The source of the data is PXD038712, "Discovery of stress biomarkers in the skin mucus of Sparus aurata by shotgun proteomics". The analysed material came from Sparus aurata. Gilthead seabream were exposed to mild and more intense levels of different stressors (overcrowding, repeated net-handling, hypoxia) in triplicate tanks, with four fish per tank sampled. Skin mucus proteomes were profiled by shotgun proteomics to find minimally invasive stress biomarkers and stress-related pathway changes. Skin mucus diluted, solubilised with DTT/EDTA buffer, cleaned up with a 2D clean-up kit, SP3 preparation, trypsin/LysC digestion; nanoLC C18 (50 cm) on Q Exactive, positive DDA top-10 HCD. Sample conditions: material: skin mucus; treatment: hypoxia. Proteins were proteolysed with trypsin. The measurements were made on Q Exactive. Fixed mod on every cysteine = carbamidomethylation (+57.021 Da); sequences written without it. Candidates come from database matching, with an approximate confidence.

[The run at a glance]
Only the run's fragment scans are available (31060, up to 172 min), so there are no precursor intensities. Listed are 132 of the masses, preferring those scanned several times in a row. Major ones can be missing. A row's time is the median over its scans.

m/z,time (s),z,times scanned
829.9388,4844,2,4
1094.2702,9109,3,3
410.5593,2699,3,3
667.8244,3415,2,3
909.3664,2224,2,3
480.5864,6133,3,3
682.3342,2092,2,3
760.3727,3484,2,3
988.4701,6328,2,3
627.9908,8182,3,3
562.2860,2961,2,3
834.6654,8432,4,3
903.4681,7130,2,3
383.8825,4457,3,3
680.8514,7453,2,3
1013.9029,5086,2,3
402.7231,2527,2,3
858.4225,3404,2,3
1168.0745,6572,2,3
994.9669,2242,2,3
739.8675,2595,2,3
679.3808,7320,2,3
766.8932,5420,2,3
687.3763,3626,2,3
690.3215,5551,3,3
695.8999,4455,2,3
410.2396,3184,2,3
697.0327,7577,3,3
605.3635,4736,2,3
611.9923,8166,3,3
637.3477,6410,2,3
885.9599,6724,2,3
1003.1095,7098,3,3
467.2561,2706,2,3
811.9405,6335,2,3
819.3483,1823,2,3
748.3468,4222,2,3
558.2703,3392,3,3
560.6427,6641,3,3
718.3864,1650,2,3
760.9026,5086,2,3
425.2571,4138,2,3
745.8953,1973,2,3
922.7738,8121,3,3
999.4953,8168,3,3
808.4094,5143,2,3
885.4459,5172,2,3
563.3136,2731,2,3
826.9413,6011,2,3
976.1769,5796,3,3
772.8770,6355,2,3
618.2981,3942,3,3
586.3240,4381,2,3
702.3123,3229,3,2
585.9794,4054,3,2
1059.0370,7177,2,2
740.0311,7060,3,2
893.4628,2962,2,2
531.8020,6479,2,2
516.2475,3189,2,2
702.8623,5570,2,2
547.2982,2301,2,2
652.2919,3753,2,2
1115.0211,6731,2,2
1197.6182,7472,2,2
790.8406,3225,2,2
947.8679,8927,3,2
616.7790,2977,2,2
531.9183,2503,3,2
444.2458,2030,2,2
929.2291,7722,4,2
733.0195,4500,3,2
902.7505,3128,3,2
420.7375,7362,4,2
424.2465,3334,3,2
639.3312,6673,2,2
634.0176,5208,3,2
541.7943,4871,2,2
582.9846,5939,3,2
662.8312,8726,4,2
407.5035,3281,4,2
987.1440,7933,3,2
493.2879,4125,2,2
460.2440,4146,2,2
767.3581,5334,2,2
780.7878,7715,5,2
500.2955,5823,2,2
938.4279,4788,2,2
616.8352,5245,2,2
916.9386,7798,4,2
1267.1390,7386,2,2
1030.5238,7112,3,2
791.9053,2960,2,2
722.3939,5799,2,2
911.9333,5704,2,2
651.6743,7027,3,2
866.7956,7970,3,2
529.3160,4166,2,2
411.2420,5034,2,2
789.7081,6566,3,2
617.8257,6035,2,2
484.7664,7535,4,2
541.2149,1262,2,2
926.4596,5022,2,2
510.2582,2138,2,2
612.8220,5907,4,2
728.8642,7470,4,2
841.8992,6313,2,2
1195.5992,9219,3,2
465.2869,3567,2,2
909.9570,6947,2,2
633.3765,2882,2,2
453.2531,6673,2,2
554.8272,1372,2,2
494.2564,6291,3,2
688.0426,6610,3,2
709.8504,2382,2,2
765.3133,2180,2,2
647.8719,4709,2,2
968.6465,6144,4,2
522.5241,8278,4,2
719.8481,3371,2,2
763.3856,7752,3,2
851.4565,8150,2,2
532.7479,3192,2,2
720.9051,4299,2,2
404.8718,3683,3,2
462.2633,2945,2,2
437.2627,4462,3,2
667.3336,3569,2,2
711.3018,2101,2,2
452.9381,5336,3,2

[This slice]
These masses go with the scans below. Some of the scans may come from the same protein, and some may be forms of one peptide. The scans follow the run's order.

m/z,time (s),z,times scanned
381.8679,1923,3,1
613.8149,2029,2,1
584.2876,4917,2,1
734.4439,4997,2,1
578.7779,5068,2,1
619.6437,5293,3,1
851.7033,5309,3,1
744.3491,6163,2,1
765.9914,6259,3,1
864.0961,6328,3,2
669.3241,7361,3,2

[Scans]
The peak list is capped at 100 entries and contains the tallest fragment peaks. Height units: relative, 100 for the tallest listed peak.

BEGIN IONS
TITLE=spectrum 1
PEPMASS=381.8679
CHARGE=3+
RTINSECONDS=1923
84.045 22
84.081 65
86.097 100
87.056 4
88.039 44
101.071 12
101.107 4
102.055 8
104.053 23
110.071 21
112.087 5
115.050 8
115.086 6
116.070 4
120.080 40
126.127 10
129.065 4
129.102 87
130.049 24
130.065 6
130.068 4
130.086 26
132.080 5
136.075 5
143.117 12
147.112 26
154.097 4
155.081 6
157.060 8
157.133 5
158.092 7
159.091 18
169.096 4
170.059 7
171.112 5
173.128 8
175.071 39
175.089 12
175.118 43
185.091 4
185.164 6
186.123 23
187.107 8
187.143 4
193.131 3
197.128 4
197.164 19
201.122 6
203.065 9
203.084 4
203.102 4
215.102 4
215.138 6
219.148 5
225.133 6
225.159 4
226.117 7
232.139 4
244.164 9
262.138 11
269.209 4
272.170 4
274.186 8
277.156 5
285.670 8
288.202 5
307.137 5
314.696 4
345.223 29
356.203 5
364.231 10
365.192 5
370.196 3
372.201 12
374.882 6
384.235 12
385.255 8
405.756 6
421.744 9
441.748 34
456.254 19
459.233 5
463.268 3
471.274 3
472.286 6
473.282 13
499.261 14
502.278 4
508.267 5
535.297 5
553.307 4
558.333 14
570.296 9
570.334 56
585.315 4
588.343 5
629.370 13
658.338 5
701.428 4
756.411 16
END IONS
Possible sequences:
  DSGKWPQAVR [99%]
Source protein: Leucine--tRNA ligase, cytoplasmic (LARS1, A0A671UWT6)
Assignments:
mz,ion
84.08,imm. K-NH3
570.33,y5
88.04,a1
175.12,y1
175.07,a2
345.22,y3
84.05,imm. Q-NH3
456.25,y4-NH3
159.09,imm. W
756.41,y6
473.28,y4
101.07,imm. Q
372.20,internal GKW
203.07,b2
274.19,y2
285.67,y5 2+
158.09,y1-NH3
459.23,internal SGKW
277.16,y5-NH3 2+
112.09,imm. R-NH3
553.31,y5-NH3
101.11,imm. K
370.20,y6-NH3 2+

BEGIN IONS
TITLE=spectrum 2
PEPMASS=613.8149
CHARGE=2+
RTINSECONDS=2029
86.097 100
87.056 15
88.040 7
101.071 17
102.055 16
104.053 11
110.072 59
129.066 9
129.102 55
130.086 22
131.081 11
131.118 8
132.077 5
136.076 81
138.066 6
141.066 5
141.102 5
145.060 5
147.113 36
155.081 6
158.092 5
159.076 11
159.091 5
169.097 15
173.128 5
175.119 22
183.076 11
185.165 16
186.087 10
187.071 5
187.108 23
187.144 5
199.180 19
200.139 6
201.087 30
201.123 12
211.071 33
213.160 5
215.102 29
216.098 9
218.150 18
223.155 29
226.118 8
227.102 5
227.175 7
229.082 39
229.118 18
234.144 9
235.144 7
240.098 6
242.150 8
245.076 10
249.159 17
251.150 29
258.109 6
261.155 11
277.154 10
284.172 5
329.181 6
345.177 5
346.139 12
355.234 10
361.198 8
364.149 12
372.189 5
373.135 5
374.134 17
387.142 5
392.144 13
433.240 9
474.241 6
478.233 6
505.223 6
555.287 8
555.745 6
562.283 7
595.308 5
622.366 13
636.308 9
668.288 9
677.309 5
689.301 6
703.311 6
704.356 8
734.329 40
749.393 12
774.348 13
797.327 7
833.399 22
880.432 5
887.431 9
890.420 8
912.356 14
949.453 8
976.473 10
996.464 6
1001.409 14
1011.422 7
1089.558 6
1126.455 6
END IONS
Possible sequences:
  HLQEQLMEAK [99%]
Source protein: Translocated promoter region, nuclear basket protein (TPR, A0A671VH99)
Assignments:
mz,ion
86.10,imm. L/I
110.07,imm. H
129.10,y1-H2O
147.11,y1
251.15,b2
223.16,a2
130.09,y1-NH3
218.15,y2
101.07,imm. Q
102.06,imm. E
201.12,y2-NH3
749.39,b6
104.05,imm. M
976.47,y8
636.31,b5
361.20,b3-H2O
329.18,y3-H2O
1089.56,y9
478.23,y4
200.14,y2-H2O
880.43,b7

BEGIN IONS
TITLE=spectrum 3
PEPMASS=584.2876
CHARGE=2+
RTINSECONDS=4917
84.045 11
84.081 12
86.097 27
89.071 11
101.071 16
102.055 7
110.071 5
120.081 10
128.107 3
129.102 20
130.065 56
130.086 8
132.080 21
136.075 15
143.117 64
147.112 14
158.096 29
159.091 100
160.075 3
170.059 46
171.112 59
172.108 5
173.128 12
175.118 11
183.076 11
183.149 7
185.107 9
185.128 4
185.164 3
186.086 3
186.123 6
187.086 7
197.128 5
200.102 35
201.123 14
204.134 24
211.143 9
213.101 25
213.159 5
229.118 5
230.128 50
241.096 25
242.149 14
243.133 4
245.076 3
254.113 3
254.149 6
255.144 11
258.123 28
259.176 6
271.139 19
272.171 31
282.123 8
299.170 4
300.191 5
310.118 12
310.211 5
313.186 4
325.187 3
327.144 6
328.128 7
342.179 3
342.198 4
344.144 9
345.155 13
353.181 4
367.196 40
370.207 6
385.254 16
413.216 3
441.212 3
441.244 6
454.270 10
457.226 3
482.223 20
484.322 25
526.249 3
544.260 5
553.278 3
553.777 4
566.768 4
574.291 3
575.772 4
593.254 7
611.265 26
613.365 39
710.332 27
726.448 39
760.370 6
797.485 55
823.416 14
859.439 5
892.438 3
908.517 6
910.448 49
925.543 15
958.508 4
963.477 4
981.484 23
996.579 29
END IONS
Possible sequences:
  WASLVEDYGK [99%]
Source protein: 26S proteasome non-ATPase regulatory subunit 12 (PSMD12, A0A2R2YUM9)
Assignments:
mz,ion
159.09,imm. W
230.13,a2
910.45,y8
367.20,y3
258.12,b2
86.10,imm. L/I
710.33,y6
611.27,y5
204.13,y2
981.48,y9
482.22,y4
129.10,y1-H2O
136.08,imm. Y
147.11,y1
823.42,y7
345.16,b3
84.08,imm. K-NH3
84.05,imm. E-H2O
344.14,internal VED
130.09,y1-NH3
102.06,imm. E
593.25,y5-H2O
327.14,b3-H2O
186.12,y2-H2O
300.19,internal SLV
342.20,internal LVE
575.77,p-NH3 2+
963.48,y9-H2O
892.44,y8-H2O
457.23,internal LVED
Likely interfering peptide: AVAQALEVIPR [z=2] - b2 171.11, y1 175.12, b3 242.15, y2 272.17, b4 370.21, y3 385.25, b5 441.24, y4 484.32, y5 613.37, y6 726.45, y7 797.49, y8 925.54, y9 996.58

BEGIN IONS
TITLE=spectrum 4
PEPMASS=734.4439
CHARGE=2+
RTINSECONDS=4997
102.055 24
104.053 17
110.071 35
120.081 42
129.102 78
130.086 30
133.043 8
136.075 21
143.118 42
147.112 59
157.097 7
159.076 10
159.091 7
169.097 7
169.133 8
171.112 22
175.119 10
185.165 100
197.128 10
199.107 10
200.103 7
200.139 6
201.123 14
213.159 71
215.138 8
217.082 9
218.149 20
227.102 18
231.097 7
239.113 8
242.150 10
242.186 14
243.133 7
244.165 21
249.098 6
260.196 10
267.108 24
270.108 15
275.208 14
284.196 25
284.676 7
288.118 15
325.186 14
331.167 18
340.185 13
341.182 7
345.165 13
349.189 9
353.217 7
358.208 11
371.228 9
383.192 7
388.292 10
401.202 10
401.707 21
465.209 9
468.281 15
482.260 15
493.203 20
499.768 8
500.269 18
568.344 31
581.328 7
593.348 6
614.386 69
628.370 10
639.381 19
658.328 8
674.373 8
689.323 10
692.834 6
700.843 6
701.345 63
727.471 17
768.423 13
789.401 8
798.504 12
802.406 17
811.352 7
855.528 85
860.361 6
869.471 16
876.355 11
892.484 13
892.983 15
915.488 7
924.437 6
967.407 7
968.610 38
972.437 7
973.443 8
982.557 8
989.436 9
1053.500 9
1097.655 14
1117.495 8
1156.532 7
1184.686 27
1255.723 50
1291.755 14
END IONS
Possible sequences:
  VIASELGALPELKK [99%]
Source protein: Leucine--tRNA ligase, cytoplasmic (LARS1, A0A671UWT6)
Assignments:
mz,ion
185.17,a2
855.53,y8
129.10,y1-H2O
213.16,b2
614.39,y5
147.11,y1
1255.72,y12
968.61,y9
130.09,y1-NH3
1184.69,y11
284.20,b3
102.06,imm. E
500.27,b5
727.47,y6
270.11,internal ASE-H2O
468.28,internal PELK
288.12,internal ASE
482.26,b5-H2O
275.21,y2
1097.66,y10
340.19,internal LPE
798.50,y7
628.37,y12 2+
388.29,y3
242.15,internal LGA
401.20,internal IASE
371.23,b4
353.22,b4-H2O

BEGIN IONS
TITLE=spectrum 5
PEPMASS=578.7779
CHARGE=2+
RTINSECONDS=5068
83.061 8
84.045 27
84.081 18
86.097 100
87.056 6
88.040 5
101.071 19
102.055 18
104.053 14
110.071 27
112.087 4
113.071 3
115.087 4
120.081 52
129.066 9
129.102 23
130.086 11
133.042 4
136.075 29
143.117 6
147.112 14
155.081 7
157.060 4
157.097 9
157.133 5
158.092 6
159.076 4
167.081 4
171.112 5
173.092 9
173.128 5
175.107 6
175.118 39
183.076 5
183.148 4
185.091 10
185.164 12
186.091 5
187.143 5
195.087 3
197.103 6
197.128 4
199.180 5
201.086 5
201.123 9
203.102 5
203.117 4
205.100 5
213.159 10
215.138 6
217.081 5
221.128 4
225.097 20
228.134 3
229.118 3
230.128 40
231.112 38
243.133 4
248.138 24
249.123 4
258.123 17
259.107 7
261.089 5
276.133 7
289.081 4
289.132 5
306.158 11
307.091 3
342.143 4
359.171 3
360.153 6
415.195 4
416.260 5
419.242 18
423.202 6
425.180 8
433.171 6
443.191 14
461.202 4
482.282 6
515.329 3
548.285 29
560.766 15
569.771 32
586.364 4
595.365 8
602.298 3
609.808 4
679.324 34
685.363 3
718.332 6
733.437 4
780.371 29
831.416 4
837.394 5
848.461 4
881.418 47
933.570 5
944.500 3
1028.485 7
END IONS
Possible sequences:
  QFTTMELMR [99%]
Source protein: 26S proteasome non-ATPase regulatory subunit 12 (PSMD12, A0A2R2YUM9)
Assignments:
mz,ion
86.10,imm. L/I
120.08,imm. F
881.42,y7
175.12,y1
231.11,internal FT-H2O
679.32,y5
569.77,p-H2O 2+
548.29,y4
780.37,y6
84.05,imm. E-H2O
248.14,a2
101.07,a1
419.24,y3
102.06,imm. E
258.12,b2-H2O
104.05,imm. M
306.16,y2
185.09,internal TT-H2O
259.11,b2-NH3
276.13,b2
1028.49,y8
175.11,internal TT-CO
158.09,y1-NH3
215.14,internal EL-CO
360.15,b3-NH3
261.09,internal ME
289.13,y2-NH3
203.10,internal TT
112.09,imm. R-NH3
249.12,internal FT
221.13,internal FT-CO
461.20,b4-NH3
243.13,internal EL
359.17,b3-H2O

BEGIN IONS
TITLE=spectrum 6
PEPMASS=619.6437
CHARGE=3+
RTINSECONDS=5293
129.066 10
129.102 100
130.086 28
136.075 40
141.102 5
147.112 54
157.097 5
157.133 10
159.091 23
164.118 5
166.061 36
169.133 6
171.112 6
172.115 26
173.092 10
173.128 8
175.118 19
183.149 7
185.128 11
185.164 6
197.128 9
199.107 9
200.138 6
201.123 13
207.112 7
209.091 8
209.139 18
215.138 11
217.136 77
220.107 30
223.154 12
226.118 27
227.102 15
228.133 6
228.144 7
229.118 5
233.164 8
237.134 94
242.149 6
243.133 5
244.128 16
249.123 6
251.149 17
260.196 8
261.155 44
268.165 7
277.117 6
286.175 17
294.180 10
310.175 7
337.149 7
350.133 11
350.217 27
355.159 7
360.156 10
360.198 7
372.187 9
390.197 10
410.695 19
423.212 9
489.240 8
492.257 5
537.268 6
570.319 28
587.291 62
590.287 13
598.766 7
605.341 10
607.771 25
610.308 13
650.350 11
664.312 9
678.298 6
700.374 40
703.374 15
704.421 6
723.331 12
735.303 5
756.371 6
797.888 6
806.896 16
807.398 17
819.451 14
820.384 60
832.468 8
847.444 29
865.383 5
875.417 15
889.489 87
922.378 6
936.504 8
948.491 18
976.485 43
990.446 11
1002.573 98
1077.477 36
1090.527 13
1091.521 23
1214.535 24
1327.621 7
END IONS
Possible sequences:
  MLTAILHSDGDLTEQGR [99%]
Source protein: PDS5 cohesin associated factor B (PDS5B, A0A671XSJ4)
Assignments:
mz,ion
217.14,a2
1077.48,y10
607.77,y11 2+
1214.54,y11
175.12,y1
807.40,y15 2+ M+1
806.90,y15 2+
703.37,y6
875.42,y8
590.29,y5
990.45,y9
664.31,y12 2+
489.24,y4
598.77,y11-H2O 2+
360.20,y3
1327.62,y12
756.37,y14 2+
797.89,y15-H2O 2+
Likely interfering peptide: RAPFDLFENK [z=2] - y1 147.11, b2 228.14, y2 261.16, y3 390.20, y4 537.27, b5 587.29, y5 650.35, b6 700.37, b7 847.44, b8 976.49, b9 1090.53

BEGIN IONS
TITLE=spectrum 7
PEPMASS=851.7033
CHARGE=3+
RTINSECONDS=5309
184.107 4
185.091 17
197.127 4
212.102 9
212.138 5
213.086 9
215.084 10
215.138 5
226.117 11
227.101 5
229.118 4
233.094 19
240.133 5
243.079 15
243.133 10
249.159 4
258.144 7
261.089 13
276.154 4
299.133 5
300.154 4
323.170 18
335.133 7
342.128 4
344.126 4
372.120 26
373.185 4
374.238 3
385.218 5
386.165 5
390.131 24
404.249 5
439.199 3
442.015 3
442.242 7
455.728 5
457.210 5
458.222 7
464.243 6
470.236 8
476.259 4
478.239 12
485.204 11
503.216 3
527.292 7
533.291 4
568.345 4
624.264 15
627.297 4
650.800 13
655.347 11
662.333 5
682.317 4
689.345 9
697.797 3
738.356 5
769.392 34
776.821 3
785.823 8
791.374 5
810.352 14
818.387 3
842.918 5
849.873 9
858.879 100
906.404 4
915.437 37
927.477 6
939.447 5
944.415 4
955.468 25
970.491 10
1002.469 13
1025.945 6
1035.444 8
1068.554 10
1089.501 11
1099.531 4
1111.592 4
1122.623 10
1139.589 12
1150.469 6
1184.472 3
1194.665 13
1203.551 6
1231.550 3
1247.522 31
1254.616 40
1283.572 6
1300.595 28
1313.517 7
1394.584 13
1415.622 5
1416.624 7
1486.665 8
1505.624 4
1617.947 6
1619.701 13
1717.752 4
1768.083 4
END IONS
Possible sequences:
  EMELYGNPPQFPDEDEEEKEK [99%]
Source protein: Leucine--tRNA ligase, cytoplasmic (LARS1, A0A671UWT6)
Assignments:
mz,ion
858.88,y14 2+
1247.52,y10
372.12,b3-H2O
390.13,b3
233.09,a2
323.17,internal PPQ
624.26,y10 2+
243.08,b2-H2O
810.35,y13 2+
1619.70,y13
1394.58,y11
261.09,b2
485.20,b4-H2O
849.87,y14-H2O 2+
470.24,internal PPQF
1035.44,y8
335.13,internal YGN
258.14,y2-H2O
1025.95,y17 2+
1150.47,y9
791.37,y6
662.33,y5
404.25,y3
682.32,internal PPQFPD
533.29,y4
373.19,internal PQF
342.13,internal PDE
944.42,y16 2+
276.15,y2
906.40,y7
1505.62,y12-NH3
697.80,y11 2+
503.22,b4

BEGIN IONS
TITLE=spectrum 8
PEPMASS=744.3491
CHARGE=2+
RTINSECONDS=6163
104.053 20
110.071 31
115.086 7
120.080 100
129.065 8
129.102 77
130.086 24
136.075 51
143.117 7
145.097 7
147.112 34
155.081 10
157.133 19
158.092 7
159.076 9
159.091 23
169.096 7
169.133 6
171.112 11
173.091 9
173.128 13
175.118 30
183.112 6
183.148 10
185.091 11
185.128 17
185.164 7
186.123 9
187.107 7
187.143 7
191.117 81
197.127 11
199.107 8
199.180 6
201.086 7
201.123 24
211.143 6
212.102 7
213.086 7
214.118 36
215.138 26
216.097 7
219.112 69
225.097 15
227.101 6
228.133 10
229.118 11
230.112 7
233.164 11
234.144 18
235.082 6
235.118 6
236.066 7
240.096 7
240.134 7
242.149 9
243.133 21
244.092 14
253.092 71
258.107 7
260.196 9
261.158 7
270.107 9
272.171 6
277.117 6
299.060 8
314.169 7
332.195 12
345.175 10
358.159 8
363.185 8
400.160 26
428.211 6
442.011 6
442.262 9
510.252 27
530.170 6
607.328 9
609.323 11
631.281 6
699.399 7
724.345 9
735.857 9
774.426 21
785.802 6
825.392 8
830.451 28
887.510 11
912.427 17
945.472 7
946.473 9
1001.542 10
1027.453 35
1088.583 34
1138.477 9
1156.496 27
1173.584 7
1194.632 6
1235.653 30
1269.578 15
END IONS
Possible sequences:
  AFLEDSTDVFESK [99%]
Source protein: Nucleoporin 58 (NUP58, A0A671VUZ2)
Assignments:
mz,ion
120.08,imm. F
191.12,a2
129.10,y1-H2O
219.11,b2
1027.45,y9
147.11,y1
1156.50,y10
510.25,y4
130.09,y1-NH3
234.14,y2
912.43,y8
1269.58,y11
332.20,b3
609.32,y5
345.18,y3-H2O
1138.48,y10-H2O
724.35,y6
825.39,y7
358.16,internal LED
363.19,y3

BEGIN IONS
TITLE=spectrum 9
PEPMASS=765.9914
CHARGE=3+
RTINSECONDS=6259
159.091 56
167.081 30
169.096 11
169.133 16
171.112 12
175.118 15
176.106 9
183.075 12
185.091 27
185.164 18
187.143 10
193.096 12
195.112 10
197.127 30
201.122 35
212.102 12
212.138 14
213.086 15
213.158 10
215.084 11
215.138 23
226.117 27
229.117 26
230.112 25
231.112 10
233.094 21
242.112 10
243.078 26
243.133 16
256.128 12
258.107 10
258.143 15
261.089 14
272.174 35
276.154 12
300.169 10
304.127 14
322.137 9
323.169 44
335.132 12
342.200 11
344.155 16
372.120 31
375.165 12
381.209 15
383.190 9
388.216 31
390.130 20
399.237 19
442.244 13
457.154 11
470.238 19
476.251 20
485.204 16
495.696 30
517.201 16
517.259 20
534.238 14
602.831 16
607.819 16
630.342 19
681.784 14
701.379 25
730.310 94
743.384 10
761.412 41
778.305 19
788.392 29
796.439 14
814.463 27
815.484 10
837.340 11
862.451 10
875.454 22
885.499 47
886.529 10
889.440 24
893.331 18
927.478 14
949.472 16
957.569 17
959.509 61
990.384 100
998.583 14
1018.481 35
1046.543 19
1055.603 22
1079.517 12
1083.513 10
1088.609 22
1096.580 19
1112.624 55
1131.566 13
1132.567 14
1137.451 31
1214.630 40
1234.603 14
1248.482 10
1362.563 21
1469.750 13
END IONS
Compared with scan 7, the neutral mass is about 257.14 Da lighter. Shared peaks include that scan's b2, b3 and y2. Moved by the same mass, divided by the ion's charge: that scan's y6 to 534.24 (y4 here), y8 to 778.31 (y6 here), y9 to 893.33 (y7 here), y10 to 990.38 (y8 here), y10 2+ to 495.70 (y8 2+ here).
Possible sequences:
  EMELYGNPPQFPDEDEEEK [99%]
Source protein: Leucine--tRNA ligase, cytoplasmic (LARS1, A0A671UWT6)
Assignments:
mz,ion
990.38,y8
730.31,y12 2+
323.17,internal PPQ
1137.45,y9
372.12,b3-H2O
495.70,y8 2+
243.08,b2-H2O
1362.56,y11
233.09,a2
390.13,b3
470.24,internal PPQF
778.31,y6
893.33,y7
485.20,b4-H2O
258.14,y2-H2O
261.09,b2
681.78,y11 2+
534.24,y4
276.15,y2
335.13,internal YGN
457.15,internal PDED
837.34,b7
1248.48,y10-NH3
Likely interfering peptide: EAGYGGLALAIEGPSK [z=2] - b3 258.11, y4 388.22, y5 517.26, y6 630.34, y7 701.38, y8 814.46, y9 885.50, y10 998.58, y11 1055.60, y12 1112.62

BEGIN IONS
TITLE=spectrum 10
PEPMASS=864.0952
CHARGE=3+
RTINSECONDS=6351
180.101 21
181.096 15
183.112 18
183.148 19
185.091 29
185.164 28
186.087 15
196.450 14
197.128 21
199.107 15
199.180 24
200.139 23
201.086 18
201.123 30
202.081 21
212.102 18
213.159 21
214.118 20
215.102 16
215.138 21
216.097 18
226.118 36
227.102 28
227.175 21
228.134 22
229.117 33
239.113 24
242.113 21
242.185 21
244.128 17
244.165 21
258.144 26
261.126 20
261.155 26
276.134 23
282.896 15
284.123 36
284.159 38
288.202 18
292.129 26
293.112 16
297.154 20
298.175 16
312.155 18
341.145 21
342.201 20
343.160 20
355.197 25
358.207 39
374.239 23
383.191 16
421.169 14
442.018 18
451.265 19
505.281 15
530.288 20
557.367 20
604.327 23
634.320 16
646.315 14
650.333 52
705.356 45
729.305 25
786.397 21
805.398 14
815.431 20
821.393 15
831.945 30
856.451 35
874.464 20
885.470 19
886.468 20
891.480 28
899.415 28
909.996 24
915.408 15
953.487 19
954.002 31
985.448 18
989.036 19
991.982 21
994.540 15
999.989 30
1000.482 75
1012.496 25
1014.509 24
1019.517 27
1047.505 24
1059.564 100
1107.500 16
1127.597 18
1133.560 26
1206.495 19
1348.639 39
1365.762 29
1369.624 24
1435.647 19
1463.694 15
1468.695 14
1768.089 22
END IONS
Possible sequences:
  GPEVSQSPSLFLCEPAGALPSHGPR [90%]
Source protein: Exosome complex component MTR3 (EXOSC6, A0A671VBC3)
Assignments:
mz,ion
1059.56,y11
650.33,y6
1348.64,y13
284.12,b3
891.48,y9
355.20,a4
530.29,y11 2+
953.49,y18 2+
383.19,b4
Likely interfering peptide: IKDSEVNVEIDSQNSNLAEMLNK [z=3] - b2 242.19, y2 261.16, y3 374.24, y4 505.28, y5 634.32, y6 705.36, b7 786.40, b8 885.47, b9 1014.51, y9 1019.52, b10 1127.60, y10 1133.56

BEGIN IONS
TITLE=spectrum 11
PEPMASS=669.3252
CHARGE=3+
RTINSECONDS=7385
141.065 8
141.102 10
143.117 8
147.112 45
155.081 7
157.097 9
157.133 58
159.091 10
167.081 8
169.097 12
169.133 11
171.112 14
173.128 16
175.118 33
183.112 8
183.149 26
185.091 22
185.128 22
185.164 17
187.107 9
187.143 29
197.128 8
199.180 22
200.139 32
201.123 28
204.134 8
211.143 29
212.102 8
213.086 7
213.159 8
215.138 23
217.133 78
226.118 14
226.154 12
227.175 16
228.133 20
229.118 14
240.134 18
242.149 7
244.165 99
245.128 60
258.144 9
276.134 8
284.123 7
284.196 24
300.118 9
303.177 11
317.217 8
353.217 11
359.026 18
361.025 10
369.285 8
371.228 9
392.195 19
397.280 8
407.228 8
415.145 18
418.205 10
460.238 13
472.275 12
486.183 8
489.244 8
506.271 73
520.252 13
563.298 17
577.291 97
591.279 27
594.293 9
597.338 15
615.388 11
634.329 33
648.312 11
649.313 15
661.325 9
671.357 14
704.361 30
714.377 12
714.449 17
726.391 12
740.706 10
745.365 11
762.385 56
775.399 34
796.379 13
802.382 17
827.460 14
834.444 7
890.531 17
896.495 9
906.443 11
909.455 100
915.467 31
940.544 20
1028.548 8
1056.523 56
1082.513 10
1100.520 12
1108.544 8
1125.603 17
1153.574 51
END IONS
Possible sequences:
  EKLPFPSDDAMALMTDPK [99%]
Source protein: Uncharacterized protein (A0ACD6B6X9)
Assignments:
mz,ion
244.17,y2
147.11,y1
775.40,y7
704.36,y6
591.28,y5
240.13,b2-H2O
597.34,b5-H2O
460.24,y4
226.15,y2-H2O
1100.52,b10
906.44,y8
353.22,b3-H2O
1082.51,b10-H2O
371.23,b3
258.14,b2
489.24,y9 2+
Likely interfering peptide: ALPFFQQPSFR [z=2] - y1 175.12, b2 185.13, y4 506.27, y5 634.33, y6 762.39, y7 909.46, y8 1056.52, y9 1153.57

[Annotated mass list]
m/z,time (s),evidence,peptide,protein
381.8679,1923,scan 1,DSGKWPQAVR,LARS1
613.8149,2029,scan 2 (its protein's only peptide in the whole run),HLQEQLMEAK,TPR (rests on one peptide)
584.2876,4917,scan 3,WASLVEDYGK,PSMD12
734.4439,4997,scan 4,VIASELGALPELKK,LARS1
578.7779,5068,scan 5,QFTTMELMR,PSMD12
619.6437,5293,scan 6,MLTAILHSDGDLTEQGR,PDS5B
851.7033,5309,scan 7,EMELYGNPPQFPDEDEEEKEK,LARS1
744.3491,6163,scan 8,AFLEDSTDVFESK,NUP58
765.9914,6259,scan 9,EMELYGNPPQFPDEDEEEK,LARS1
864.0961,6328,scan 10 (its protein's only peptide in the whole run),GPEVSQSPSLFLCEPAGALPSHGPR,EXOSC6 (rests on one peptide)
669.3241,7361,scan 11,EKLPFPSDDAMALMTDPK,Uncharacterized protein (A0ACD6B6X9)

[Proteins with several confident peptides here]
- Scans 1, 4, 7 and 9: 4 peptides of Leucine--tRNA ligase, cytoplasmic (LARS1, A0A671UWT6). These scans cover residues 108-128, 706-715 and 981-994 of its 1186 residues.
- Scans 3 and 5: 2 peptides of 26S proteasome non-ATPase regulatory subunit 12 (PSMD12, A0A2R2YUM9). These scans cover residues 308-326 of its 456 residues.